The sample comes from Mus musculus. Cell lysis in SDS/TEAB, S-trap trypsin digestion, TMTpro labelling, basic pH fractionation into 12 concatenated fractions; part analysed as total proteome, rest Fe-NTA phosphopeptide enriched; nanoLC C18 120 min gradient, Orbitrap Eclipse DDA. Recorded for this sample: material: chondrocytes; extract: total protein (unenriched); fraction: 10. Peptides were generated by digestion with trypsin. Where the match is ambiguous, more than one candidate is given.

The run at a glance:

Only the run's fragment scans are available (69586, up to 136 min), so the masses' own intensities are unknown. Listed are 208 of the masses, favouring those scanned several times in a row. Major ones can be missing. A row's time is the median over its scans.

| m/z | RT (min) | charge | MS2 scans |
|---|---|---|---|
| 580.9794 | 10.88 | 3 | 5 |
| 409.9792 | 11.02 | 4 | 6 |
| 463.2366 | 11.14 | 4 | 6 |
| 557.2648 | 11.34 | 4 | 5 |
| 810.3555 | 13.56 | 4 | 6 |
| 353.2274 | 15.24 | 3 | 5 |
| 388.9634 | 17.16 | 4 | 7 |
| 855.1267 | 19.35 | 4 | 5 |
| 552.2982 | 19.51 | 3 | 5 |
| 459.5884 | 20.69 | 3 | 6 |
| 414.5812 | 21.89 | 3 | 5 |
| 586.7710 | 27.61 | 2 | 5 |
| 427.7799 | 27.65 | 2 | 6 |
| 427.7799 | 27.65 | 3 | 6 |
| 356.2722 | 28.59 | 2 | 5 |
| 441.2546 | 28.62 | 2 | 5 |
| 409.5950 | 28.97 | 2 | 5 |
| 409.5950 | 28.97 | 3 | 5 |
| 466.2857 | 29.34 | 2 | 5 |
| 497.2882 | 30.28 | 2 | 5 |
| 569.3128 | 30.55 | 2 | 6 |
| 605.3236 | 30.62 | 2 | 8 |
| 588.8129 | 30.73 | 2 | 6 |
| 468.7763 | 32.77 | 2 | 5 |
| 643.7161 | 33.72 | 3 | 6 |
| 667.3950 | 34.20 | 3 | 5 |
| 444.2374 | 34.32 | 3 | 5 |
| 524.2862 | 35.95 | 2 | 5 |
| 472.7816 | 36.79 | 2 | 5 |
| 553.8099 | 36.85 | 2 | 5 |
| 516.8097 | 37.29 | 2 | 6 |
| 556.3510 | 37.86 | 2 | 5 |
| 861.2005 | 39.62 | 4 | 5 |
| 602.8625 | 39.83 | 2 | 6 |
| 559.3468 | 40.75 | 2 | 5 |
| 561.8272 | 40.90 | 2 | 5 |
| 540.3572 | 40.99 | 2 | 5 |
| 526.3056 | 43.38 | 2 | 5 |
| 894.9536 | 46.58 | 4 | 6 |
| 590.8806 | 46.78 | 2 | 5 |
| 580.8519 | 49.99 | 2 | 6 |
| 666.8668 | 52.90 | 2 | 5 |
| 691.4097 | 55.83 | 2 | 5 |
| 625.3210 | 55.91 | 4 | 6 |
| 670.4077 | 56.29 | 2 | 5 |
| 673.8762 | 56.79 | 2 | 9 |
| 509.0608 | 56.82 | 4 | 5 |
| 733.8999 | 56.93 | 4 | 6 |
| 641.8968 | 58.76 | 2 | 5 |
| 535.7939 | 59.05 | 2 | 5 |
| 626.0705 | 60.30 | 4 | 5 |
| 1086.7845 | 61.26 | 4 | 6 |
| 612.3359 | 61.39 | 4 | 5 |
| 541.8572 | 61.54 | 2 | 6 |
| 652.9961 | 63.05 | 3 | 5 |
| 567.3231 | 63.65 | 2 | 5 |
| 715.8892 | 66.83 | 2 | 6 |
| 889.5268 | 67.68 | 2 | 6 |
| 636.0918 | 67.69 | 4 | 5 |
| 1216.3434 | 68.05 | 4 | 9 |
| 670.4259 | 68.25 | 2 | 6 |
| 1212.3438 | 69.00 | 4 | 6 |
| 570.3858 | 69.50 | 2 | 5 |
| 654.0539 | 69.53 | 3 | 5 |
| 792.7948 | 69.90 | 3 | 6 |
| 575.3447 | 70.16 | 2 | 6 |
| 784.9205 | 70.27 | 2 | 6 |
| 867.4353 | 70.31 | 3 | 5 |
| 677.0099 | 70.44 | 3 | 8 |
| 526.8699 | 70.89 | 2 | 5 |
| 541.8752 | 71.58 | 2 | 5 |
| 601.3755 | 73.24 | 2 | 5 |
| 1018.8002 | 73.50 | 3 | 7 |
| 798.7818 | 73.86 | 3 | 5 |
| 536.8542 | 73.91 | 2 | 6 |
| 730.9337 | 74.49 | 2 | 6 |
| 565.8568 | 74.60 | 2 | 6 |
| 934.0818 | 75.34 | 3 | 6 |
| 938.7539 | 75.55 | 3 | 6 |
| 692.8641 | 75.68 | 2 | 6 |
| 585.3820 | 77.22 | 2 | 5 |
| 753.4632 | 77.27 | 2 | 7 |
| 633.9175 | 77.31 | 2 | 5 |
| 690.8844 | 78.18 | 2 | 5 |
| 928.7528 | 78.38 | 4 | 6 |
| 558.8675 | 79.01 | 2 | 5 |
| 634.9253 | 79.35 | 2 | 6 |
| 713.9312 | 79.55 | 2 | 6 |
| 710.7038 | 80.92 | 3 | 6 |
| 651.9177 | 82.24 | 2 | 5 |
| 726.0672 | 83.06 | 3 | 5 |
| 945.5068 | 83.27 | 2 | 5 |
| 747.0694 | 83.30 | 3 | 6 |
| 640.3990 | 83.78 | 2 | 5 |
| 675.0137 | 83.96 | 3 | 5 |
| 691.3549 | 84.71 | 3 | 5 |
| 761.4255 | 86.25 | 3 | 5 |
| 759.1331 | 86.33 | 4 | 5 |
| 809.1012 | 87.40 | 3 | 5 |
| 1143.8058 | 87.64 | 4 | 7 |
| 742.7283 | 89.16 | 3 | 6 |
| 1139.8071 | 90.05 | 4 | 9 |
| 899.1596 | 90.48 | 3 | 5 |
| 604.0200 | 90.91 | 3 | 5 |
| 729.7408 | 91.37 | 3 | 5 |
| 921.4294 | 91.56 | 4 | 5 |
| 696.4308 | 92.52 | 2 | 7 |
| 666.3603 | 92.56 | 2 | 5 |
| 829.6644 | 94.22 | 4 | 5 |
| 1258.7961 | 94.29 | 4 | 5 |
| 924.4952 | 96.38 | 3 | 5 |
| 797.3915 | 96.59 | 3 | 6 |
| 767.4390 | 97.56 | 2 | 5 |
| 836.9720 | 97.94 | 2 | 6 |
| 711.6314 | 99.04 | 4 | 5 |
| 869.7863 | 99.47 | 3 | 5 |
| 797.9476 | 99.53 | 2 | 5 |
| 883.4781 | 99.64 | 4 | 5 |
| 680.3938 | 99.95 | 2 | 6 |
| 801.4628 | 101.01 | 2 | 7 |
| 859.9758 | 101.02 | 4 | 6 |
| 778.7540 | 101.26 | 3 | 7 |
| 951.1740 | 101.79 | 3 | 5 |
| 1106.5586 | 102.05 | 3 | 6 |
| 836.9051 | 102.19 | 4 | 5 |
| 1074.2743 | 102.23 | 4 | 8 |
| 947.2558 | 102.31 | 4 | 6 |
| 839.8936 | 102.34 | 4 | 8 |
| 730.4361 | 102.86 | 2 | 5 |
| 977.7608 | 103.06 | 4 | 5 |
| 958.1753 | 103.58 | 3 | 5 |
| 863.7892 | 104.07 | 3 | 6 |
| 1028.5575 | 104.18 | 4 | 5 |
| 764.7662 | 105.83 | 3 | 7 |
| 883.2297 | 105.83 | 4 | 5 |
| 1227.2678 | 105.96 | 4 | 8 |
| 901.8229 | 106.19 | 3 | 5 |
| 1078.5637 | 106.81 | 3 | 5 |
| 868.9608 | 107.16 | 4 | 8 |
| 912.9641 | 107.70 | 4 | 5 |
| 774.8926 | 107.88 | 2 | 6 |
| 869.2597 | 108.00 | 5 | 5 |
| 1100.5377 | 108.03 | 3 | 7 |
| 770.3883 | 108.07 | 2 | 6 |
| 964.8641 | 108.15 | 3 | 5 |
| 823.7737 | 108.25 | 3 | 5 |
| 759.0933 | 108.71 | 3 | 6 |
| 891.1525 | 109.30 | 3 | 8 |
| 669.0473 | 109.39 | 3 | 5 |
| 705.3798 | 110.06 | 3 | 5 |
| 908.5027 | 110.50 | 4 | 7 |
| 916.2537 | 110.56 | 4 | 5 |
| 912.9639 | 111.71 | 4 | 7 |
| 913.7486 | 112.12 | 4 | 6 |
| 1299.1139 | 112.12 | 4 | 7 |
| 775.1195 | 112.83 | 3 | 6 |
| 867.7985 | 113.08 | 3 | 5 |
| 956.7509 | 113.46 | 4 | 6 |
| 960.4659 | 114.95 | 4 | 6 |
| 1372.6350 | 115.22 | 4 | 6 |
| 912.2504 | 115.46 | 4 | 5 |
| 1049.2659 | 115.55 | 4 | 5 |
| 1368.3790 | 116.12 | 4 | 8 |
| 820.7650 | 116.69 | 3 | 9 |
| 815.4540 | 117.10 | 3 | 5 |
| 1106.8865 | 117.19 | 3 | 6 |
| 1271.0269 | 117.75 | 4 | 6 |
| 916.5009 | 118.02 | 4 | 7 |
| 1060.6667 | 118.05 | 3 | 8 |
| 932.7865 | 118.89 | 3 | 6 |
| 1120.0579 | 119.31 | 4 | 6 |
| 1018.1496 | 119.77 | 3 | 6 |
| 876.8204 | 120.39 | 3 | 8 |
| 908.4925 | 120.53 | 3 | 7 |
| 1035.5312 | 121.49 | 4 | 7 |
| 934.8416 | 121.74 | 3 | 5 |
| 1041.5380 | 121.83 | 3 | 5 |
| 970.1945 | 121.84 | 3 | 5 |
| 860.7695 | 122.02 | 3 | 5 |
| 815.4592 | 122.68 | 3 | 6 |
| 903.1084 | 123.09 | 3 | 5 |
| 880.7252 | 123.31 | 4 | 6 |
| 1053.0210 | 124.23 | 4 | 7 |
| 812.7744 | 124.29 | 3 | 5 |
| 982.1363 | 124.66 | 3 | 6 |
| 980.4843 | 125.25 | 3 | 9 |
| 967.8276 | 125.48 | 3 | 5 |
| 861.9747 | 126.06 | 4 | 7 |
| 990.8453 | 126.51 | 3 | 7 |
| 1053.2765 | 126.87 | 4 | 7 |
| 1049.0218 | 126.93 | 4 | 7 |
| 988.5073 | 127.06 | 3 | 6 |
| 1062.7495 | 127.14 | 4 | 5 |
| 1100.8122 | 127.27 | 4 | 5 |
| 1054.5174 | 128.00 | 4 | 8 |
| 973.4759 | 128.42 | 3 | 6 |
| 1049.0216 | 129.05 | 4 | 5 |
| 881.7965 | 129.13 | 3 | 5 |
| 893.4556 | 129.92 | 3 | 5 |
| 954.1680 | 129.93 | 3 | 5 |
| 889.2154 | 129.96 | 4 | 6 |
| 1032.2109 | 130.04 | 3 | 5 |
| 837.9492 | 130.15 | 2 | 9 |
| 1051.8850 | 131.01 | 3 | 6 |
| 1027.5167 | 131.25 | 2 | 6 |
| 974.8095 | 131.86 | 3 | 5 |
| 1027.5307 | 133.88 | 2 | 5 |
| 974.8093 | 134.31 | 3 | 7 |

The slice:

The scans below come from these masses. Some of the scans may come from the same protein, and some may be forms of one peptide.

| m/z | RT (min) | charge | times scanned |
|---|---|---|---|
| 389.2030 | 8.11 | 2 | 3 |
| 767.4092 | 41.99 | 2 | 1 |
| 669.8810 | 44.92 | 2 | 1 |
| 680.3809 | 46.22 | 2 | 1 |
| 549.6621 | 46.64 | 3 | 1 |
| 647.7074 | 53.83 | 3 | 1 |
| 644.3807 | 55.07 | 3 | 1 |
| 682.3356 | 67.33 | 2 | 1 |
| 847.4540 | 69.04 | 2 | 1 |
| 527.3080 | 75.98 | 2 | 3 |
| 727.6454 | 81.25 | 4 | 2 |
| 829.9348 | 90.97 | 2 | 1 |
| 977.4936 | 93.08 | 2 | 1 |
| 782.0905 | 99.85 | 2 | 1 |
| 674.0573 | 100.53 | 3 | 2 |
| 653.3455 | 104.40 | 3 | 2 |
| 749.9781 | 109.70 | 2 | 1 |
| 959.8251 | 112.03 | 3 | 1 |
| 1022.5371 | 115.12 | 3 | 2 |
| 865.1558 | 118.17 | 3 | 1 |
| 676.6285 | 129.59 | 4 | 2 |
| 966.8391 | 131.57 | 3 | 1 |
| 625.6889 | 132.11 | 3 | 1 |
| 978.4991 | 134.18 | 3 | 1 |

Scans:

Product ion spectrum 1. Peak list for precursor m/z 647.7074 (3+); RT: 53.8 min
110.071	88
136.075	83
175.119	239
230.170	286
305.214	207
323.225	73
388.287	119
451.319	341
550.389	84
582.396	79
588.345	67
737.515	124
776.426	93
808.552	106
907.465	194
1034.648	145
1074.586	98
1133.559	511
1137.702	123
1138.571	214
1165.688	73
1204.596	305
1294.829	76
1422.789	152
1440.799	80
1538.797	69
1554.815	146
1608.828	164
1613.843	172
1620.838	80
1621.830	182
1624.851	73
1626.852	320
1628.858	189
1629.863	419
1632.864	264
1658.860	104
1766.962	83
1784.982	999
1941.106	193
Interpretation: (tmtpro)-K(tmtpro)APEMSTSVVQR
Estimated probability: 99%
Close rivals: none
Protein: Formin-binding protein 4 (Fnbp4, Q6ZQ03)
Assignments:
110.071	88	n/a
136.075	83	n/a
175.119	239	y1
230.170	286	n/a
305.214	207	tag ion
323.225	73	n/a
388.287	119	n/a
451.319	341	n/a
550.389	84	n/a
582.396	79	n/a
588.345	67	y5
737.515	124	b1
776.426	93	y7
808.552	106	b2
907.465	194	y8
1034.648	145	b4
1074.586	98	n/a
1133.559	511	y10
1137.702	123	n/a
1138.571	214	n/a
1165.688	73	b5
1204.596	305	y11
1294.829	76	n/a
1422.789	152	b8-H2O
1440.799	80	b8
1538.797	69	n/a
1554.815	146	n/a
1608.828	164	n/a
1613.843	172	n/a
1620.838	80	n/a
1621.830	182	n/a
1624.851	73	n/a
1626.852	320	n/a
1628.858	189	n/a
1629.863	419	n/a
1632.864	264	n/a
1658.860	104	n/a
1766.962	83	n/a
1784.982	999	n/a
1941.106	193	parent

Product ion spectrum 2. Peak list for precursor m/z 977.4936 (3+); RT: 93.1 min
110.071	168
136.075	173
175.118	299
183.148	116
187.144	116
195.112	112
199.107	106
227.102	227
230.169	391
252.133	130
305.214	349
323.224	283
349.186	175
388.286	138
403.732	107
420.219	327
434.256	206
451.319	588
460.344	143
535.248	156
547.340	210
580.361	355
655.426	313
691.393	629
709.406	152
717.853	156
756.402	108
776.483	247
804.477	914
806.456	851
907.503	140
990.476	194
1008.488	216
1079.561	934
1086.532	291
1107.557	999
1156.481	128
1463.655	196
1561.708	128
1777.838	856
Interpretation: (tmtpro)-RDEESSVPETIDDLMTPEEK(tmtpro) as its M+2 isotope
Estimated probability: 90%
Close rivals: none
Protein: Intermembrane lipid transfer protein VPS13C (Vps13c, Q8BX70)
Assignments:
110.071	168	n/a
136.075	173	n/a
175.118	299	n/a
183.148	116	n/a
187.144	116	n/a
195.112	112	n/a
199.107	106	int(TP)
227.102	227	int(PE)
230.169	391	n/a
252.133	130	n/a
305.214	349	tag ion
323.224	283	n/a
349.186	175	n/a
388.286	138	n/a
403.732	107	y4++
420.219	327	n/a
434.256	206	n/a
451.319	588	y1
460.344	143	n/a
535.248	156	n/a
547.340	210	n/a
580.361	355	y2
655.426	313	n/a
691.393	629	y3-H2O
709.406	152	y3
717.853	156	b10++
756.402	108	n/a
776.483	247	n/a
804.477	914	n/a
806.456	851	y4
907.503	140	y5
990.476	194	b6-H2O
1008.488	216	b6
1079.561	934	a7
1086.532	291	n/a
1107.557	999	b7
1156.481	128	n/a
1463.655	196	n/a
1561.708	128	n/a
1777.838	856	b13

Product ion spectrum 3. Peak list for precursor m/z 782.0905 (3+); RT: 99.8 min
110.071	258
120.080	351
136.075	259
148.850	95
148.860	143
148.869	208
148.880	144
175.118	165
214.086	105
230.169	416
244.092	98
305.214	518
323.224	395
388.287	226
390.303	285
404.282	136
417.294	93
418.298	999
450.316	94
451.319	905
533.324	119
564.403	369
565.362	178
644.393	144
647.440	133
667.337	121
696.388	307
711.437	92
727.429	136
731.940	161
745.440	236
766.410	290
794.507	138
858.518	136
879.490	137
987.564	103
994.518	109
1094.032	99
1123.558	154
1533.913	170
Interpretation: (tmtpro)-MGSSVIDEISVEEVNK(tmtpro)
Estimated probability: 90%
Close rivals: none
Protein: Structural maintenance of chromosomes protein 4 (Smc4, Q8CG47)
Assignments:
110.071	258	n/a
120.080	351	n/a
136.075	259	n/a
148.850	95	n/a
148.860	143	n/a
148.869	208	n/a
148.880	144	n/a
175.118	165	n/a
214.086	105	n/a
230.169	416	n/a
244.092	98	n/a
305.214	518	tag ion
323.224	395	n/a
388.287	226	n/a
390.303	285	n/a
404.282	136	n/a
417.294	93	n/a
418.298	999	n/a
450.316	94	n/a
451.319	905	y1
533.324	119	n/a
564.403	369	n/a
565.362	178	y2
644.393	144	n/a
647.440	133	n/a
667.337	121	b4
696.388	307	n/a
711.437	92	n/a
727.429	136	n/a
731.940	161	n/a
745.440	236	n/a
766.410	290	b5
794.507	138	n/a
858.518	136	n/a
879.490	137	b6
987.564	103	n/a
994.518	109	b7
1094.032	99	n/a
1123.558	154	b8
1533.913	170	n/a

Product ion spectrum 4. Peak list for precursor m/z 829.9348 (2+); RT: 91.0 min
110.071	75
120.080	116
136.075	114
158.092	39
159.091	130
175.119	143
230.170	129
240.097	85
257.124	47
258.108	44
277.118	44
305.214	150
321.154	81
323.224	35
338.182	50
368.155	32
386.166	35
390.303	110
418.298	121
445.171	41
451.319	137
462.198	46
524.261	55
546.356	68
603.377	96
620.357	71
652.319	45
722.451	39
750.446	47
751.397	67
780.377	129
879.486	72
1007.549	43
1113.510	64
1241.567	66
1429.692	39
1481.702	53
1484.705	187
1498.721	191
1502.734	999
Interpretation: (tmtpro)-LQGFEQQWYR
Estimated probability: 99%
Close rivals: none
Protein: Beta-glucuronidase (Gusb, P12265)
Assignments:
110.071	75	n/a
120.080	116	immonium F
136.075	114	immonium Y
158.092	39	y1-NH3
159.091	130	immonium W
175.119	143	y1
230.170	129	n/a
240.097	85	n/a
257.124	47	n/a
258.108	44	n/a
277.118	44	n/a
305.214	150	tag ion
321.154	81	y2-NH3
323.224	35	n/a
338.182	50	y2
368.155	32	int(EQQ-H2O)
386.166	35	int(EQQ)
390.303	110	a1
418.298	121	b1
445.171	41	n/a
451.319	137	n/a
462.198	46	int(QGFE)
524.261	55	y3
546.356	68	b2
603.377	96	b3
620.357	71	n/a
652.319	45	y4
722.451	39	a4
750.446	47	b4
751.397	67	n/a
780.377	129	y5
879.486	72	b5
1007.549	43	b6
1113.510	64	y8
1241.567	66	y9
1429.692	39	n/a
1481.702	53	n/a
1484.705	187	n/a
1498.721	191	n/a
1502.734	999	n/a

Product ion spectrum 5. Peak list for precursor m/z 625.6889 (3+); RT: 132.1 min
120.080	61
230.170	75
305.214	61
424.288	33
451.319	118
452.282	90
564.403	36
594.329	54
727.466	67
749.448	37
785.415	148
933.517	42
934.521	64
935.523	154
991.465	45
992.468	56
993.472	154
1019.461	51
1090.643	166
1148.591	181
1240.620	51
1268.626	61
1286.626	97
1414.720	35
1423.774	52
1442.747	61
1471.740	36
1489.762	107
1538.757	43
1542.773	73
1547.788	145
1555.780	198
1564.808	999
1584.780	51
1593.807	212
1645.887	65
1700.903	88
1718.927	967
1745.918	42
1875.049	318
Interpretation: (tmtpro)-FFADLLDYIK(tmtpro), carrying a sodium ion in place of a proton (+21.982 Da) at an undetermined site
Estimated probability: 90%
Close rivals: none
Protein: Hypoxanthine-guanine phosphoribosyltransferase (Hprt1, P00493)
Assignments:
120.080	61	immonium F
230.170	75	n/a
305.214	61	tag ion
424.288	33	a1
451.319	118	y1
452.282	90	b1
564.403	36	y2
594.329	54	y7-H2O++
727.466	67	y3
749.448	37	n/a
785.415	148	b4
933.517	42	n/a
934.521	64	n/a
935.523	154	n/a
991.465	45	n/a
992.468	56	n/a
993.472	154	n/a
1019.461	51	n/a
1090.643	166	y6
1148.591	181	b7
1240.620	51	n/a
1268.626	61	n/a
1286.626	97	n/a
1414.720	35	n/a
1423.774	52	y9
1442.747	61	n/a
1471.740	36	n/a
1489.762	107	n/a
1538.757	43	n/a
1542.773	73	n/a
1547.788	145	n/a
1555.780	198	n/a
1564.808	999	n/a
1584.780	51	n/a
1593.807	212	n/a
1645.887	65	n/a
1700.903	88	n/a
1718.927	967	n/a
1745.918	42	n/a
1875.049	318	parent

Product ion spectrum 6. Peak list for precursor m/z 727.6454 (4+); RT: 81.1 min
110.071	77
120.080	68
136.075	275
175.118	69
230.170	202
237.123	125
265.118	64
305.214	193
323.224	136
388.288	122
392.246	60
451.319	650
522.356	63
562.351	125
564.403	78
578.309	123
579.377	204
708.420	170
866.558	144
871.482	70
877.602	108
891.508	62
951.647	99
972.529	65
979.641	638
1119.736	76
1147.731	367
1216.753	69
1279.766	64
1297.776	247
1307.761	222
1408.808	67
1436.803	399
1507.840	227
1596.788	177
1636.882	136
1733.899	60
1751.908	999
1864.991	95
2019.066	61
Interpretation: (tmtpro)-EK(tmtpro)LPAC(cam)EAEDLATYEQK(tmtpro)
Estimated probability: 99%
Close rivals: none
Protein: Small ribosomal subunit protein mS27 (Mrps27, Q8BK72)
Assignments:
110.071	77	n/a
120.080	68	n/a
136.075	275	immonium Y
175.118	69	n/a
230.170	202	n/a
237.123	125	int(TY-CO)
265.118	64	int(TY)
305.214	193	tag ion
323.224	136	n/a
388.288	122	n/a
392.246	60	n/a
451.319	650	y1
522.356	63	n/a
562.351	125	y2-NH3
564.403	78	n/a
578.309	123	n/a
579.377	204	y2
708.420	170	y3
866.558	144	b2
871.482	70	y4
877.602	108	n/a
891.508	62	n/a
951.647	99	a3
972.529	65	y5
979.641	638	b3
1119.736	76	a5
1147.731	367	b5
1216.753	69	n/a
1279.766	64	a6
1297.776	247	n/a
1307.761	222	b6
1408.808	67	a7
1436.803	399	b7
1507.840	227	b8
1596.788	177	n/a
1636.882	136	b9
1733.899	60	b10-H2O
1751.908	999	b10
1864.991	95	b11
2019.066	61	b13-H2O

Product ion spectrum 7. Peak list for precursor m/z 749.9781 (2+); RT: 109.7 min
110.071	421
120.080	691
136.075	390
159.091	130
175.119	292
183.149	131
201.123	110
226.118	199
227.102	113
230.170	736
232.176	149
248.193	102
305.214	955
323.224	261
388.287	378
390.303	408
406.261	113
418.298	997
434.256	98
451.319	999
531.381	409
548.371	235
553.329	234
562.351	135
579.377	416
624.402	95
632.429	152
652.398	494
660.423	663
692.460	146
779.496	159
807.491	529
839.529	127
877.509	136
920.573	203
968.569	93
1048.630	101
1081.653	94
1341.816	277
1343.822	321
Interpretation: (tmtpro)-LLEFIQK(tmtpro)
Estimated probability: 99%
Close rivals: none
Protein: Elongator complex protein 4 (Elp4, Q9ER73)
Assignments:
110.071	421	n/a
120.080	691	immonium F
136.075	390	n/a
159.091	130	n/a
175.119	292	n/a
183.149	131	n/a
201.123	110	n/a
226.118	199	n/a
227.102	113	n/a
230.170	736	n/a
232.176	149	n/a
248.193	102	n/a
305.214	955	tag ion
323.224	261	n/a
388.287	378	n/a
390.303	408	a1
406.261	113	n/a
418.298	997	b1
434.256	98	n/a
451.319	999	y1
531.381	409	b2
548.371	235	n/a
553.329	234	n/a
562.351	135	y2-NH3
579.377	416	y2
624.402	95	n/a
632.429	152	a3
652.398	494	n/a
660.423	663	b3
692.460	146	y3
779.496	159	a4
807.491	529	b4
839.529	127	y4
877.509	136	n/a
920.573	203	b5
968.569	93	y5
1048.630	101	b6
1081.653	94	y6
1341.816	277	n/a
1343.822	321	n/a

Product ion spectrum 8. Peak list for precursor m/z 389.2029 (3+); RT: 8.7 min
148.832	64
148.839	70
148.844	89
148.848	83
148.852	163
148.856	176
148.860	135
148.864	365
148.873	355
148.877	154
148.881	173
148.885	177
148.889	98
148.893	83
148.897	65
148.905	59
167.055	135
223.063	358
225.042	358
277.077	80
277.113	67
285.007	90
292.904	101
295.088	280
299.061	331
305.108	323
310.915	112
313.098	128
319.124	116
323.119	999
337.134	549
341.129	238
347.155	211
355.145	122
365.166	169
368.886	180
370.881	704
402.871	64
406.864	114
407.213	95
Interpretation: no reliable match

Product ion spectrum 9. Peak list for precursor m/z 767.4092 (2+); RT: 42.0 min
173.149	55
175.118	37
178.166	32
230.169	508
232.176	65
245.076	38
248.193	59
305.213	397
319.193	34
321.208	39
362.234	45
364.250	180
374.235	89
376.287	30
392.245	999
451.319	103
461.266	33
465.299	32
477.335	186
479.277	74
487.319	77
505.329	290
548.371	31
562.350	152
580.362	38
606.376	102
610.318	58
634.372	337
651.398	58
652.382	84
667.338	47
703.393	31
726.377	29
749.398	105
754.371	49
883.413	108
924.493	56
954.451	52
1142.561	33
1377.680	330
Interpretation: (tmtpro)-SSMGSEAEK(tmtpro)
Estimated probability: 99%
Close rivals: none
Protein: Leucyl-cystinyl aminopeptidase (Lnpep, Q8C129)
Assignments:
173.149	55	n/a
175.118	37	n/a
178.166	32	n/a
230.169	508	n/a
232.176	65	n/a
245.076	38	n/a
248.193	59	n/a
305.213	397	tag ion
319.193	34	n/a
321.208	39	n/a
362.234	45	n/a
364.250	180	a1
374.235	89	n/a
376.287	30	n/a
392.245	999	b1
451.319	103	y1
461.266	33	b2-H2O
465.299	32	n/a
477.335	186	n/a
479.277	74	b2
487.319	77	n/a
505.329	290	n/a
548.371	31	n/a
562.350	152	y2-H2O
580.362	38	y2
606.376	102	n/a
610.318	58	b3
634.372	337	y3-NH3
651.398	58	y3
652.382	84	n/a
667.338	47	b4
703.393	31	n/a
726.377	29	a5
749.398	105	n/a
754.371	49	b5
883.413	108	b6
924.493	56	y6
954.451	52	b7
1142.561	33	y8
1377.680	330	n/a

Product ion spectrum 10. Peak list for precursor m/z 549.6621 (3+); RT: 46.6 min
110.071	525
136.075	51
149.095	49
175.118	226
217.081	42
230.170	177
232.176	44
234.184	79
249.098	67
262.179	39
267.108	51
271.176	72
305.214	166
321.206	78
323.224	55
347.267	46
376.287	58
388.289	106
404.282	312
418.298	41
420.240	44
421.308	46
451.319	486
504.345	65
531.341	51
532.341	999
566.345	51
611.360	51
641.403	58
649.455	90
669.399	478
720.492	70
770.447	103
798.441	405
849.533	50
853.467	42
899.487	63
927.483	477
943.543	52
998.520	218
Interpretation: (tmtpro)-VQHEEAVVK(tmtpro)
Estimated probability: 99%
Close rivals: none
Protein: Structural maintenance of chromosomes protein 4 (Smc4, Q8CG47)
Assignments:
110.071	525	immonium H
136.075	51	n/a
149.095	49	n/a
175.118	226	n/a
217.081	42	n/a
230.170	177	n/a
232.176	44	n/a
234.184	79	n/a
249.098	67	int(HE-H2O)
262.179	39	n/a
267.108	51	int(HE)
271.176	72	n/a
305.214	166	tag ion
321.206	78	n/a
323.224	55	n/a
347.267	46	n/a
376.287	58	a1
388.289	106	n/a
404.282	312	b1
418.298	41	n/a
420.240	44	n/a
421.308	46	n/a
451.319	486	y1
504.345	65	a2
531.341	51	n/a
532.341	999	b2
566.345	51	n/a
611.360	51	n/a
641.403	58	a3
649.455	90	y3
669.399	478	b3
720.492	70	y4
770.447	103	a4
798.441	405	b4
849.533	50	y5
853.467	42	n/a
899.487	63	a5
927.483	477	b5
943.543	52	n/a
998.520	218	b6

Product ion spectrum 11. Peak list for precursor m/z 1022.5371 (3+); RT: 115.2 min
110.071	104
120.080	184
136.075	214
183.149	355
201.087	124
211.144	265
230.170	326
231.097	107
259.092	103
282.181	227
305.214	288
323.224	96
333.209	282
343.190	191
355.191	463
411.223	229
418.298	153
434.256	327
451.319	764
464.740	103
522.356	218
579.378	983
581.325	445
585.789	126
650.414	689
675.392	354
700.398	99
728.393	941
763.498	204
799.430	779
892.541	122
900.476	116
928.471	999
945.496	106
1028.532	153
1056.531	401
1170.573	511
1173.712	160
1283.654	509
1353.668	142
Interpretation: (tmtpro)-EFFAEQNLSYTEEPLAEIAGAK(tmtpro)
Estimated probability: 99%
Close rivals: none
Protein: Thiopurine S-methyltransferase (Tpmt, O55060)
Assignments:
110.071	104	n/a
120.080	184	immonium F
136.075	214	immonium Y
183.149	355	int(PL-CO)
201.087	124	int(AE)
211.144	265	int(PL)
230.170	326	n/a
231.097	107	int(TE)
259.092	103	int(EE)
282.181	227	int(PLA)
305.214	288	tag ion
323.224	96	n/a
333.209	282	n/a
343.190	191	n/a
355.191	463	n/a
411.223	229	int(EPLA)
418.298	153	n/a
434.256	327	b1
451.319	764	y1
464.740	103	n/a
522.356	218	y2
579.378	983	y3
581.325	445	b2
585.789	126	n/a
650.414	689	y4
675.392	354	n/a
700.398	99	a3
728.393	941	b3
763.498	204	y5
799.430	779	b4
892.541	122	y6
900.476	116	a5
928.471	999	b5
945.496	106	n/a
1028.532	153	a6
1056.531	401	b6
1170.573	511	b7
1173.712	160	y9
1283.654	509	b8
1353.668	142	b9-NH3

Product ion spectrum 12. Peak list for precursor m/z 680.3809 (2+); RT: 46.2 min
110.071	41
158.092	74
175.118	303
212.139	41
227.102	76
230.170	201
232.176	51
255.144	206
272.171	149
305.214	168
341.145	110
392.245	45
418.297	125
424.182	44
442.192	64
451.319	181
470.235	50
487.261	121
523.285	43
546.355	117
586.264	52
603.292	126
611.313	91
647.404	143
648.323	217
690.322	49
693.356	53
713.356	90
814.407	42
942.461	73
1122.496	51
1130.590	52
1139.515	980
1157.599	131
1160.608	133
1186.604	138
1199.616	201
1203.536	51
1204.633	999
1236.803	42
Interpretation: (tmtpro)-IQTPENTPR
Estimated probability: 99%
Close rivals: none
Protein: Structural maintenance of chromosomes protein 4 (Smc4, Q8CG47)
Assignments:
110.071	41	n/a
158.092	74	y1-NH3
175.118	303	y1
212.139	41	n/a
227.102	76	n/a
230.170	201	n/a
232.176	51	n/a
255.144	206	y2-NH3
272.171	149	y2
305.214	168	tag ion
341.145	110	int(PEN)
392.245	45	n/a
418.297	125	b1
424.182	44	n/a
442.192	64	int(TPEN)
451.319	181	n/a
470.235	50	y4-NH3
487.261	121	y4
523.285	43	n/a
546.355	117	b2
586.264	52	n/a
603.292	126	n/a
611.313	91	n/a
647.404	143	b3
648.323	217	n/a
690.322	49	n/a
693.356	53	n/a
713.356	90	y6
814.407	42	y7
942.461	73	y8
1122.496	51	n/a
1130.590	52	n/a
1139.515	980	n/a
1157.599	131	n/a
1160.608	133	n/a
1186.604	138	n/a
1199.616	201	n/a
1203.536	51	n/a
1204.633	999	n/a
1236.803	42	n/a

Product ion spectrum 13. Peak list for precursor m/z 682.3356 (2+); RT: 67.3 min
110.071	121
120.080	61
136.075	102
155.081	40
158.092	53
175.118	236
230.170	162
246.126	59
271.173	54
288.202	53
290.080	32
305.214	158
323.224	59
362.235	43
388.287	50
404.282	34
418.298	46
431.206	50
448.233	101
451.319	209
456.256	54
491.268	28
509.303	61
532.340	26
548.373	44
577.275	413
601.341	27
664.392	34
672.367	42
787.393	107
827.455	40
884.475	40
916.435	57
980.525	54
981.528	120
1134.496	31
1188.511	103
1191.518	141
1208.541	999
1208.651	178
Interpretation: (tmtpro)-GFYDEC(cam)LR
Estimated probability: 99%
Close rivals: none
Protein: Serine/threonine-protein phosphatase 2A catalytic subunit alpha isoform (Ppp2ca, P63330) (or a close relative)
Assignments:
110.071	121	n/a
120.080	61	immonium F
136.075	102	immonium Y
155.081	40	n/a
158.092	53	y1-NH3
175.118	236	y1
230.170	162	n/a
246.126	59	n/a
271.173	54	y2-NH3
288.202	53	y2
290.080	32	n/a
305.214	158	tag ion
323.224	59	n/a
362.235	43	b1
388.287	50	n/a
404.282	34	n/a
418.298	46	n/a
431.206	50	y3-NH3
448.233	101	y3
451.319	209	n/a
456.256	54	n/a
491.268	28	n/a
509.303	61	b2
532.340	26	n/a
548.373	44	n/a
577.275	413	y4
601.341	27	n/a
664.392	34	n/a
672.367	42	b3
787.393	107	b4
827.455	40	n/a
884.475	40	n/a
916.435	57	b5
980.525	54	n/a
981.528	120	n/a
1134.496	31	n/a
1188.511	103	n/a
1191.518	141	n/a
1208.541	999	n/a
1208.651	178	n/a

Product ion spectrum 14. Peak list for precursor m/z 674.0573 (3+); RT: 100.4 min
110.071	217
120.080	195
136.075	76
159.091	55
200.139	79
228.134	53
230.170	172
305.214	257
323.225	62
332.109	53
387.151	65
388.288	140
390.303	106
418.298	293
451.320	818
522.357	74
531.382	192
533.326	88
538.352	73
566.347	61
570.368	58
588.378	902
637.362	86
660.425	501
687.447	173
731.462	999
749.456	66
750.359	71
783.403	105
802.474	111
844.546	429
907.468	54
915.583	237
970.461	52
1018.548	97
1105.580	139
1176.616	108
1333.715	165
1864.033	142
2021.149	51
Interpretation: (tmtpro)-ILEALASSEDVHK(tmtpro)
Estimated probability: 99%
Close rivals: none
Protein: Leucyl-cystinyl aminopeptidase (Lnpep, Q8C129)
Assignments:
110.071	217	immonium H
120.080	195	n/a
136.075	76	n/a
159.091	55	n/a
200.139	79	n/a
228.134	53	n/a
230.170	172	n/a
305.214	257	tag ion
323.225	62	n/a
332.109	53	int(SED)
387.151	65	n/a
388.288	140	n/a
390.303	106	a1
418.298	293	b1
451.320	818	y1
522.357	74	n/a
531.382	192	b2
533.326	88	n/a
538.352	73	n/a
566.347	61	n/a
570.368	58	y2-H2O
588.378	902	y2
637.362	86	n/a
660.425	501	b3
687.447	173	y3
731.462	999	b4
749.456	66	n/a
750.359	71	n/a
783.403	105	n/a
802.474	111	y4
844.546	429	b5
907.468	54	n/a
915.583	237	b6
970.461	52	n/a
1018.548	97	y6
1105.580	139	y7
1176.616	108	y8
1333.715	165	b10
1864.033	142	n/a
2021.149	51	n/a

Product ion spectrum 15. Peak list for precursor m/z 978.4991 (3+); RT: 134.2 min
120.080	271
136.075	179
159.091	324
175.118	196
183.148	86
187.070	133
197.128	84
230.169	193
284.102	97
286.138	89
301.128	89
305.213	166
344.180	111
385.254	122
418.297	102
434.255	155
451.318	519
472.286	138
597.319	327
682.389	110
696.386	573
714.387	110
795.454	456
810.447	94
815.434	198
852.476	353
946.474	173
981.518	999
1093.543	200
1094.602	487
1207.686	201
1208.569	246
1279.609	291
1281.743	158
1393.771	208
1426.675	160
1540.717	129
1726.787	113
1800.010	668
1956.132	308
Interpretation: (tmtpro)-EYVVGELIWNFADFMTNQSPLR
Estimated probability: 99%
Close rivals: none
Protein: Beta-glucuronidase (Gusb, P12265)
Assignments:
120.080	271	immonium F
136.075	179	immonium Y
159.091	324	immonium W
175.118	196	y1
183.148	86	n/a
187.070	133	int(GE)
197.128	84	n/a
230.169	193	n/a
284.102	97	n/a
286.138	89	int(VGE)
301.128	89	int(WN)
305.213	166	tag ion
344.180	111	n/a
385.254	122	y3
418.297	102	n/a
434.255	155	b1
451.318	519	n/a
472.286	138	y4
597.319	327	b2
682.389	110	n/a
696.386	573	b3
714.387	110	y6
795.454	456	b4
810.447	94	n/a
815.434	198	y7
852.476	353	b5
946.474	173	y8
981.518	999	b6
1093.543	200	y9
1094.602	487	b7
1207.686	201	b8
1208.569	246	y10
1279.609	291	y11
1281.743	158	n/a
1393.771	208	b9
1426.675	160	y12
1540.717	129	y13
1726.787	113	y14
1800.010	668	n/a
1956.132	308	n/a

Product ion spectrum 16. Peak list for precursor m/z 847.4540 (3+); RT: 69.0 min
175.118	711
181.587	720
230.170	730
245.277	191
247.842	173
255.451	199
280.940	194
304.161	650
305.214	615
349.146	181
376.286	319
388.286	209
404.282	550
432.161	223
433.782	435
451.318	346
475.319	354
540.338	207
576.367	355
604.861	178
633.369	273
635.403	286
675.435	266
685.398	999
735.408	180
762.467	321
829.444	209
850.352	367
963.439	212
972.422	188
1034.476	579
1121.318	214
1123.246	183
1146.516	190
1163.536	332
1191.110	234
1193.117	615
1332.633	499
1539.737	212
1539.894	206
Interpretation: (tmtpro)-K(tmtpro)EVNEGIQALSNSEEER
Estimated probability: 99%
Close rivals: none
Protein: Formin-binding protein 4 (Fnbp4, Q6ZQ03)
Assignments:
175.118	711	y1
181.587	720	n/a
230.170	730	n/a
245.277	191	n/a
247.842	173	n/a
255.451	199	n/a
280.940	194	n/a
304.161	650	y2
305.214	615	tag ion
349.146	181	n/a
376.286	319	n/a
388.286	209	n/a
404.282	550	n/a
432.161	223	n/a
433.782	435	b2++
451.318	346	n/a
475.319	354	n/a
540.338	207	b4++
576.367	355	n/a
604.861	178	b5++
633.369	273	b6++
635.403	286	n/a
675.435	266	n/a
685.398	999	n/a
735.408	180	n/a
762.467	321	n/a
829.444	209	n/a
850.352	367	y7
963.439	212	y8
972.422	188	n/a
1034.476	579	y9
1121.318	214	n/a
1123.246	183	n/a
1146.516	190	n/a
1163.536	332	n/a
1191.110	234	n/a
1193.117	615	n/a
1332.633	499	y12
1539.737	212	n/a
1539.894	206	n/a

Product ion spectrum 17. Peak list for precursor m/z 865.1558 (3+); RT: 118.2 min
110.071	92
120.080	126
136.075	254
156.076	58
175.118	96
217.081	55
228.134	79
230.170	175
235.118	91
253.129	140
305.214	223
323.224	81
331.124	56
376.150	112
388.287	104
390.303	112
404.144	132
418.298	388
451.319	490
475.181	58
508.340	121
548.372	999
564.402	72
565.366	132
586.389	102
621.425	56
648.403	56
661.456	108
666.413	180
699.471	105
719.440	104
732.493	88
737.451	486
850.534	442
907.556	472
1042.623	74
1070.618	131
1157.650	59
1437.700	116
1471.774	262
Interpretation: (tmtpro)-LFTAIGYSENAYNLALPK(tmtpro)
Estimated probability: 99%
Close rivals: none
Protein: Intermembrane lipid transfer protein VPS13C (Vps13c, Q8BX70)
Assignments:
110.071	92	n/a
120.080	126	immonium F
136.075	254	immonium Y
156.076	58	n/a
175.118	96	n/a
217.081	55	int(SE)
228.134	79	int(NL)
230.170	175	n/a
235.118	91	n/a
253.129	140	n/a
305.214	223	tag ion
323.224	81	n/a
331.124	56	int(SEN)
376.150	112	n/a
388.287	104	n/a
390.303	112	a1
404.144	132	n/a
418.298	388	b1
451.319	490	y1
475.181	58	n/a
508.340	121	n/a
548.372	999	y2
564.402	72	n/a
565.366	132	b2
586.389	102	n/a
621.425	56	n/a
648.403	56	b3-H2O
661.456	108	y3
666.413	180	b3
699.471	105	n/a
719.440	104	b4-H2O
732.493	88	y4
737.451	486	b4
850.534	442	b5
907.556	472	b6
1042.623	74	a7
1070.618	131	b7
1157.650	59	b8
1437.700	116	n/a
1471.774	262	b11

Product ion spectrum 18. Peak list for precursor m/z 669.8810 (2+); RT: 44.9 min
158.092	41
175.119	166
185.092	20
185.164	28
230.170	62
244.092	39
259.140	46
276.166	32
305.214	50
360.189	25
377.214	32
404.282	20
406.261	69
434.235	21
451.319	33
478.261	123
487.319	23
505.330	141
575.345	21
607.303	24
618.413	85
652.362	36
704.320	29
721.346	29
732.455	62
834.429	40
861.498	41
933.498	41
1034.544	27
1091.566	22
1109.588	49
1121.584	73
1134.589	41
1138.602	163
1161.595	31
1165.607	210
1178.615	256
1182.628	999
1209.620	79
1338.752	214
Interpretation: (tmtpro)-TVINETTTR
Estimated probability: 99%
Close rivals: none
Protein: Structural maintenance of chromosomes protein 4 (Smc4, Q8CG47)
Assignments:
158.092	41	y1-NH3
175.119	166	y1
185.092	20	n/a
185.164	28	n/a
230.170	62	n/a
244.092	39	n/a
259.140	46	y2-NH3
276.166	32	y2
305.214	50	tag ion
360.189	25	y3-NH3
377.214	32	y3
404.282	20	n/a
406.261	69	b1
434.235	21	n/a
451.319	33	n/a
478.261	123	y4
487.319	23	b2-H2O
505.330	141	b2
575.345	21	n/a
607.303	24	y5
618.413	85	b3
652.362	36	n/a
704.320	29	y6-NH3
721.346	29	y6
732.455	62	b4
834.429	40	y7
861.498	41	b5
933.498	41	y8
1034.544	27	n/a
1091.566	22	n/a
1109.588	49	n/a
1121.584	73	n/a
1134.589	41	n/a
1138.602	163	n/a
1161.595	31	n/a
1165.607	210	n/a
1178.615	256	n/a
1182.628	999	n/a
1209.620	79	n/a
1338.752	214	parent

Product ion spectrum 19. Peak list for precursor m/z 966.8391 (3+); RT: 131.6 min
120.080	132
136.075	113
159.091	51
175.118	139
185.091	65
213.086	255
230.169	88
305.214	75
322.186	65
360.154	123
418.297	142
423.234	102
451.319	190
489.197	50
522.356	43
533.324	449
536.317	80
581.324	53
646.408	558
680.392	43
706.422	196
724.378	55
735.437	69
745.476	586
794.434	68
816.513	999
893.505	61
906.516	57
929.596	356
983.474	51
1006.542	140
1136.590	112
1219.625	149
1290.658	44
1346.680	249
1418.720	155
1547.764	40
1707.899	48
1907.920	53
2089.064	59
Interpretation: (tmtpro)-LDLVAIPDFEAGAM(ox)ENWGLLTFR
Estimated probability: 99%
Close rivals: none
Protein: Leucyl-cystinyl aminopeptidase (Lnpep, Q8C129)
Assignments:
120.080	132	immonium F
136.075	113	n/a
159.091	51	immonium W
175.118	139	y1
185.091	65	int(PD-CO)
213.086	255	int(PD)
230.169	88	n/a
305.214	75	tag ion
322.186	65	y2
360.154	123	int(PDF)
418.297	142	b1
423.234	102	y3
451.319	190	n/a
489.197	50	int(PDFE)
522.356	43	n/a
533.324	449	b2
536.317	80	y4
581.324	53	n/a
646.408	558	b3
680.392	43	n/a
706.422	196	y6
724.378	55	n/a
735.437	69	n/a
745.476	586	b4
794.434	68	n/a
816.513	999	b5
893.505	61	n/a
906.516	57	n/a
929.596	356	b6
983.474	51	n/a
1006.542	140	y8
1136.590	112	n/a
1219.625	149	n/a
1290.658	44	n/a
1346.680	249	y12-CH4SO
1418.720	155	n/a
1547.764	40	n/a
1707.899	48	n/a
1907.920	53	n/a
2089.064	59	n/a

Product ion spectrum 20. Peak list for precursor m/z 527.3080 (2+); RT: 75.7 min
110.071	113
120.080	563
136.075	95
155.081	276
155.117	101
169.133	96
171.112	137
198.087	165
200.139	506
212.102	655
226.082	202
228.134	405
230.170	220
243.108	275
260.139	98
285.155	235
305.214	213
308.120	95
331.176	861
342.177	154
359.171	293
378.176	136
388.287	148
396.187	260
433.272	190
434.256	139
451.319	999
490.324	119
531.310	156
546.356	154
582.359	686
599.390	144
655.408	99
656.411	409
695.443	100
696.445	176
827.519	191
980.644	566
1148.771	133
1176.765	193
Interpretation: unassigned

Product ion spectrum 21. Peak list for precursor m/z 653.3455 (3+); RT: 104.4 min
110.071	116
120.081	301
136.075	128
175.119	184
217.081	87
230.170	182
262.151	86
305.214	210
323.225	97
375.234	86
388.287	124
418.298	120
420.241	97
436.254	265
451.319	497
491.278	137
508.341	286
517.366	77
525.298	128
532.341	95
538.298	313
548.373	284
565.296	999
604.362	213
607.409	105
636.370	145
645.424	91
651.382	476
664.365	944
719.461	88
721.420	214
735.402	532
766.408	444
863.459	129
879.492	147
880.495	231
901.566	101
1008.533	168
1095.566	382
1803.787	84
Interpretation: (tmtpro)-MEVAQSELDIYLSR
Estimated probability: 99%
Close rivals: none
Protein: Structural maintenance of chromosomes protein 4 (Smc4, Q8CG47)
Assignments:
110.071	116	n/a
120.081	301	n/a
136.075	128	immonium Y
175.119	184	y1
217.081	87	int(SE)
230.170	182	n/a
262.151	86	y2
305.214	210	tag ion
323.225	97	n/a
375.234	86	y3
388.287	124	n/a
418.298	120	n/a
420.241	97	n/a
436.254	265	b1
451.319	497	n/a
491.278	137	n/a
508.341	286	n/a
517.366	77	n/a
525.298	128	n/a
532.341	95	n/a
538.298	313	y4
548.373	284	n/a
565.296	999	b2
604.362	213	n/a
607.409	105	n/a
636.370	145	a3
645.424	91	n/a
651.382	476	y5
664.365	944	b3
719.461	88	n/a
721.420	214	n/a
735.402	532	b4
766.408	444	y6
863.459	129	b5
879.492	147	y7
880.495	231	n/a
901.566	101	n/a
1008.533	168	y8
1095.566	382	y9
1803.787	84	n/a

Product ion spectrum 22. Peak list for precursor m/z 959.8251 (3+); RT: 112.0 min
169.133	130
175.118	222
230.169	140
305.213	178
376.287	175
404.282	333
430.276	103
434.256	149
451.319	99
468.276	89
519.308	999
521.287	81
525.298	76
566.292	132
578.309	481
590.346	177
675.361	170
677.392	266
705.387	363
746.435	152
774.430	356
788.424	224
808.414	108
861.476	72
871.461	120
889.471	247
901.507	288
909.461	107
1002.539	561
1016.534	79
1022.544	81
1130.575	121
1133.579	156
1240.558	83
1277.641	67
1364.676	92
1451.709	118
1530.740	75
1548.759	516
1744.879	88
Interpretation: (tmtpro)-ESGPVLDMPVPSSFNDITQEAALR
Estimated probability: 99%
Close rivals: none
Protein: Beta-glucuronidase (Gusb, P12265)
Assignments:
169.133	130	n/a
175.118	222	y1
230.169	140	n/a
305.213	178	tag ion
376.287	175	n/a
404.282	333	n/a
430.276	103	y4
434.256	149	b1
451.319	99	n/a
468.276	89	n/a
519.308	999	n/a
521.287	81	b2
525.298	76	n/a
566.292	132	n/a
578.309	481	b3
590.346	177	n/a
675.361	170	b4
677.392	266	n/a
705.387	363	n/a
746.435	152	a5
774.430	356	b5
788.424	224	y7
808.414	108	n/a
861.476	72	n/a
871.461	120	n/a
889.471	247	n/a
901.507	288	y8
909.461	107	n/a
1002.539	561	b7
1016.534	79	y9
1022.544	81	n/a
1130.575	121	y10
1133.579	156	b8
1240.558	83	n/a
1277.641	67	y11
1364.676	92	y12
1451.709	118	y13
1530.740	75	y14-H2O
1548.759	516	y14
1744.879	88	y16

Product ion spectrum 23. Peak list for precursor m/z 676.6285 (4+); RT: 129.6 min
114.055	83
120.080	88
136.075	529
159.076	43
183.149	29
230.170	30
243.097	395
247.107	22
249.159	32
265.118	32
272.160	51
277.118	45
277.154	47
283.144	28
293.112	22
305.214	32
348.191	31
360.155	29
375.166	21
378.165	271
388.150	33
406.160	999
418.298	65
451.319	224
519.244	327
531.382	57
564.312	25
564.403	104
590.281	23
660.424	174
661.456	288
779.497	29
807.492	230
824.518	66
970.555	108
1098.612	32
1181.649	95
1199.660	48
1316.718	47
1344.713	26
Interpretation: (tmtpro)-LLEFYQTYFEIQYPLK(tmtpro)
Estimated probability: 99%
Close rivals: none
Protein: Leucyl-cystinyl aminopeptidase (Lnpep, Q8C129)
Assignments:
114.055	83	n/a
120.080	88	immonium F
136.075	529	immonium Y
159.076	43	n/a
183.149	29	n/a
230.170	30	n/a
243.097	395	n/a
247.107	22	int(TY-H2O)
249.159	32	n/a
265.118	32	int(TY)
272.160	51	n/a
277.118	45	int(EF)
277.154	47	n/a
283.144	28	n/a
293.112	22	n/a
305.214	32	tag ion
348.191	31	n/a
360.155	29	n/a
375.166	21	n/a
378.165	271	n/a
388.150	33	n/a
406.160	999	n/a
418.298	65	b1
451.319	224	y1
519.244	327	n/a
531.382	57	b2
564.312	25	n/a
564.403	104	y2
590.281	23	n/a
660.424	174	b3
661.456	288	y3
779.497	29	a4
807.492	230	b4
824.518	66	y4
970.555	108	b5
1098.612	32	b6
1181.649	95	b7-H2O
1199.660	48	b7
1316.718	47	n/a
1344.713	26	b8-H2O

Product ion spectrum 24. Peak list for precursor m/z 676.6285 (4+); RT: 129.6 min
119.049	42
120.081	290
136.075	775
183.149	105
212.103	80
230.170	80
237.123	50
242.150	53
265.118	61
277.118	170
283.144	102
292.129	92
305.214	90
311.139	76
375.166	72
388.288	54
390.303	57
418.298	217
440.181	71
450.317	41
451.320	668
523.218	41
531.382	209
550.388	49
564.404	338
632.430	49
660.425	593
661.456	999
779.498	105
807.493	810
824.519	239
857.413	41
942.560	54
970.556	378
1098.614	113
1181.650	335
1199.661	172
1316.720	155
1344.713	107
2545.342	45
The same precursor as scan 23 and at about the same time. Shared peaks include scan 23's b4, b5, b6, b7, y1, y2, y3 and y4.
Interpretation: (tmtpro)-LLEFYQTYFEIQYPLK(tmtpro)
Estimated probability: 99%
Close rivals: none
Protein: Leucyl-cystinyl aminopeptidase (Lnpep, Q8C129)
Assignments:
119.049	42	n/a
120.081	290	immonium F
136.075	775	immonium Y
183.149	105	n/a
212.103	80	n/a
230.170	80	n/a
237.123	50	int(TY-CO)
242.150	53	int(IQ)
265.118	61	int(TY)
277.118	170	int(EF)
283.144	102	int(FY-CO)
292.129	92	int(YQ)
305.214	90	tag ion
311.139	76	int(FY)
375.166	72	n/a
388.288	54	n/a
390.303	57	a1
418.298	217	b1
440.181	71	int(EFY)
450.317	41	n/a
451.320	668	y1
523.218	41	n/a
531.382	209	b2
550.388	49	n/a
564.404	338	y2
632.430	49	a3
660.425	593	b3
661.456	999	y3
779.498	105	a4
807.493	810	b4
824.519	239	y4
857.413	41	n/a
942.560	54	a5
970.556	378	b5
1098.614	113	b6
1181.650	335	b7-H2O
1199.661	172	b7
1316.720	155	n/a
1344.713	107	b8-H2O
2545.342	45	n/a

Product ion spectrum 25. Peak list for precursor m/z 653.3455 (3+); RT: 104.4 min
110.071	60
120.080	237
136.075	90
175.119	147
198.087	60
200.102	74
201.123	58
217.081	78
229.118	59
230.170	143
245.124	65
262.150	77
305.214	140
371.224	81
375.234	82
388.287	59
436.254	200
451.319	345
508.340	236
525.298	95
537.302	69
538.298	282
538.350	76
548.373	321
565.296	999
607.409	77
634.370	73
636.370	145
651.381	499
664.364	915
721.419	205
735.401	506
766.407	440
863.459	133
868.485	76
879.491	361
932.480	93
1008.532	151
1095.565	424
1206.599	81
The same precursor as scan 21 and at about the same time. The peaks in common include scan 21's y2, y3, y4, y5, y6, y7, y8 and y9.
Interpretation: (tmtpro)-MEVAQSELDIYLSR
Estimated probability: 99%
Close rivals: none
Protein: Structural maintenance of chromosomes protein 4 (Smc4, Q8CG47)
Assignments:
110.071	60	n/a
120.080	237	n/a
136.075	90	immonium Y
175.119	147	y1
198.087	60	n/a
200.102	74	int(AQ)
201.123	58	int(LS)
217.081	78	int(SE)
229.118	59	int(EV)
230.170	143	n/a
245.124	65	y2-NH3
262.150	77	y2
305.214	140	tag ion
371.224	81	n/a
375.234	82	y3
388.287	59	n/a
436.254	200	b1
451.319	345	n/a
508.340	236	n/a
525.298	95	n/a
537.302	69	a2
538.298	282	y4
538.350	76	n/a
548.373	321	n/a
565.296	999	b2
607.409	77	n/a
634.370	73	n/a
636.370	145	a3
651.381	499	y5
664.364	915	b3
721.419	205	n/a
735.401	506	b4
766.407	440	y6
863.459	133	b5
868.485	76	n/a
879.491	361	y7
932.480	93	b6-H2O
1008.532	151	y8
1095.565	424	y9
1206.599	81	y10-NH3

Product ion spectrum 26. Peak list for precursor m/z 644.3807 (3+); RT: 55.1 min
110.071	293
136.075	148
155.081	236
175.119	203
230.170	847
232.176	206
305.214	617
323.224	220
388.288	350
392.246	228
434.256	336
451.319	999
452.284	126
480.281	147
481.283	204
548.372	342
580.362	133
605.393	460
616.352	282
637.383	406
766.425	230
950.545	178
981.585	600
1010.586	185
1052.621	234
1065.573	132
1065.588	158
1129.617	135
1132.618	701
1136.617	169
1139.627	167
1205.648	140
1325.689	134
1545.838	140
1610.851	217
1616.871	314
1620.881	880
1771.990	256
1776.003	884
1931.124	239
Interpretation: (tmtpro)-EK(tmtpro)DALEGEK(tmtpro)
Estimated probability: 99%
Close rivals: none
Protein: Structural maintenance of chromosomes protein 4 (Smc4, Q8CG47)
Assignments:
110.071	293	n/a
136.075	148	n/a
155.081	236	n/a
175.119	203	n/a
230.170	847	n/a
232.176	206	n/a
305.214	617	tag ion
323.224	220	n/a
388.288	350	n/a
392.246	228	n/a
434.256	336	b1
451.319	999	y1
452.284	126	n/a
480.281	147	n/a
481.283	204	n/a
548.372	342	n/a
580.362	133	y2
605.393	460	n/a
616.352	282	n/a
637.383	406	y3
766.425	230	y4
950.545	178	y6
981.585	600	b3
1010.586	185	n/a
1052.621	234	b4
1065.573	132	y7
1065.588	158	n/a
1129.617	135	n/a
1132.618	701	n/a
1136.617	169	n/a
1139.627	167	n/a
1205.648	140	n/a
1325.689	134	n/a
1545.838	140	n/a
1610.851	217	n/a
1616.871	314	n/a
1620.881	880	n/a
1771.990	256	n/a
1776.003	884	n/a
1931.124	239	parent

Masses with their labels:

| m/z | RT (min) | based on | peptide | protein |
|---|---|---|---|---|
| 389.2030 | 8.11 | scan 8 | unknown | - |
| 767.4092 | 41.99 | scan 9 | (tmtpro)-SSMGSEAEK(tmtpro) | Lnpep |
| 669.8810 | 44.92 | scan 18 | (tmtpro)-TVINETTTR | Smc4 |
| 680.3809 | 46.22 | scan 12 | (tmtpro)-IQTPENTPR | Smc4 |
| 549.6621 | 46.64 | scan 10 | (tmtpro)-VQHEEAVVK(tmtpro) | Smc4 |
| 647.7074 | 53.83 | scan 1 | (tmtpro)-K(tmtpro)APEMSTSVVQR | Fnbp4 |
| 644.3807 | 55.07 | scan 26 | (tmtpro)-EK(tmtpro)DALEGEK(tmtpro) | Smc4 |
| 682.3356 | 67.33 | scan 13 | (tmtpro)-GFYDEC(cam)LR | Ppp2ca (or a close relative) |
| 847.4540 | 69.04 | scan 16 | (tmtpro)-K(tmtpro)EVNEGIQALSNSEEER | Fnbp4 |
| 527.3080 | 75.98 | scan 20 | unknown | - |
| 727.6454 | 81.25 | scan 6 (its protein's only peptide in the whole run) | (tmtpro)-EK(tmtpro)LPAC(cam)EAEDLATYEQK(tmtpro) | Mrps27 (rests on one peptide) |
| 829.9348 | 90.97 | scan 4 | (tmtpro)-LQGFEQQWYR | Gusb |
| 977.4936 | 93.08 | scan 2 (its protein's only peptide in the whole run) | (tmtpro)-RDEESSVPETIDDLMTPEEK(tmtpro) as its M+2 isotope | Vps13c (rests on one peptide) |
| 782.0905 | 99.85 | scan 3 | (tmtpro)-MGSSVIDEISVEEVNK(tmtpro) | Smc4 |
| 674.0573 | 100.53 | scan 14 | (tmtpro)-ILEALASSEDVHK(tmtpro) | Lnpep |
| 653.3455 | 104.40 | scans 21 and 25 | (tmtpro)-MEVAQSELDIYLSR | Smc4 |
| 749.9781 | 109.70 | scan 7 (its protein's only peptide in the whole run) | (tmtpro)-LLEFIQK(tmtpro) | Elp4 (rests on one peptide) |
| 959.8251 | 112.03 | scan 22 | (tmtpro)-ESGPVLDMPVPSSFNDITQEAALR | Gusb |
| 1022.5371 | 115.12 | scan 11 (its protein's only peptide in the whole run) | (tmtpro)-EFFAEQNLSYTEEPLAEIAGAK(tmtpro) | Tpmt (rests on one peptide) |
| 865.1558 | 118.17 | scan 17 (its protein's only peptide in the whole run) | (tmtpro)-LFTAIGYSENAYNLALPK(tmtpro) | Vps13c (rests on one peptide) |
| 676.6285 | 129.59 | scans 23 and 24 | (tmtpro)-LLEFYQTYFEIQYPLK(tmtpro) | Lnpep |
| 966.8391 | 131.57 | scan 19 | (tmtpro)-LDLVAIPDFEAGAM(ox)ENWGLLTFR | Lnpep |
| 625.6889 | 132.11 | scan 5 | (tmtpro)-FFADLLDYIK(tmtpro) + a sodium ion in place of a proton (+21.982 Da) (site open) | Hprt1 |
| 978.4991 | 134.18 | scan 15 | (tmtpro)-EYVVGELIWNFADFMTNQSPLR | Gusb |

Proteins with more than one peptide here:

- Scans 1 and 16: 2 peptides of Formin-binding protein 4 (Fnbp4, Q6ZQ03). These scans cover residues 306-322 and 801-812 of its 1031 residues.
- Scans 2 and 17: 2 peptides of Intermembrane lipid transfer protein VPS13C (Vps13c, Q8BX70). These scans cover residues 485-504 and 507-524 of its 3748 residues.
- Scans 3, 10, 12, 18, 21, 25 and 26: 6 peptides of Structural maintenance of chromosomes protein 4 (Smc4, Q8CG47). These scans cover residues 292-300, 435-443, 497-510, 682-690, 761-776 and 796-804 of its 1286 residues.
- Scans 4, 15 and 22: 3 peptides of Beta-glucuronidase (Gusb, P12265). These scans cover residues 56-65, 70-93 and 575-596 of its 648 residues.
- Scans 9, 14, 19, 23 and 24: 4 peptides of Leucyl-cystinyl aminopeptidase (Lnpep, Q8C129). These scans cover residues 400-415, 417-439, 882-890 and 893-905 of its 1025 residues.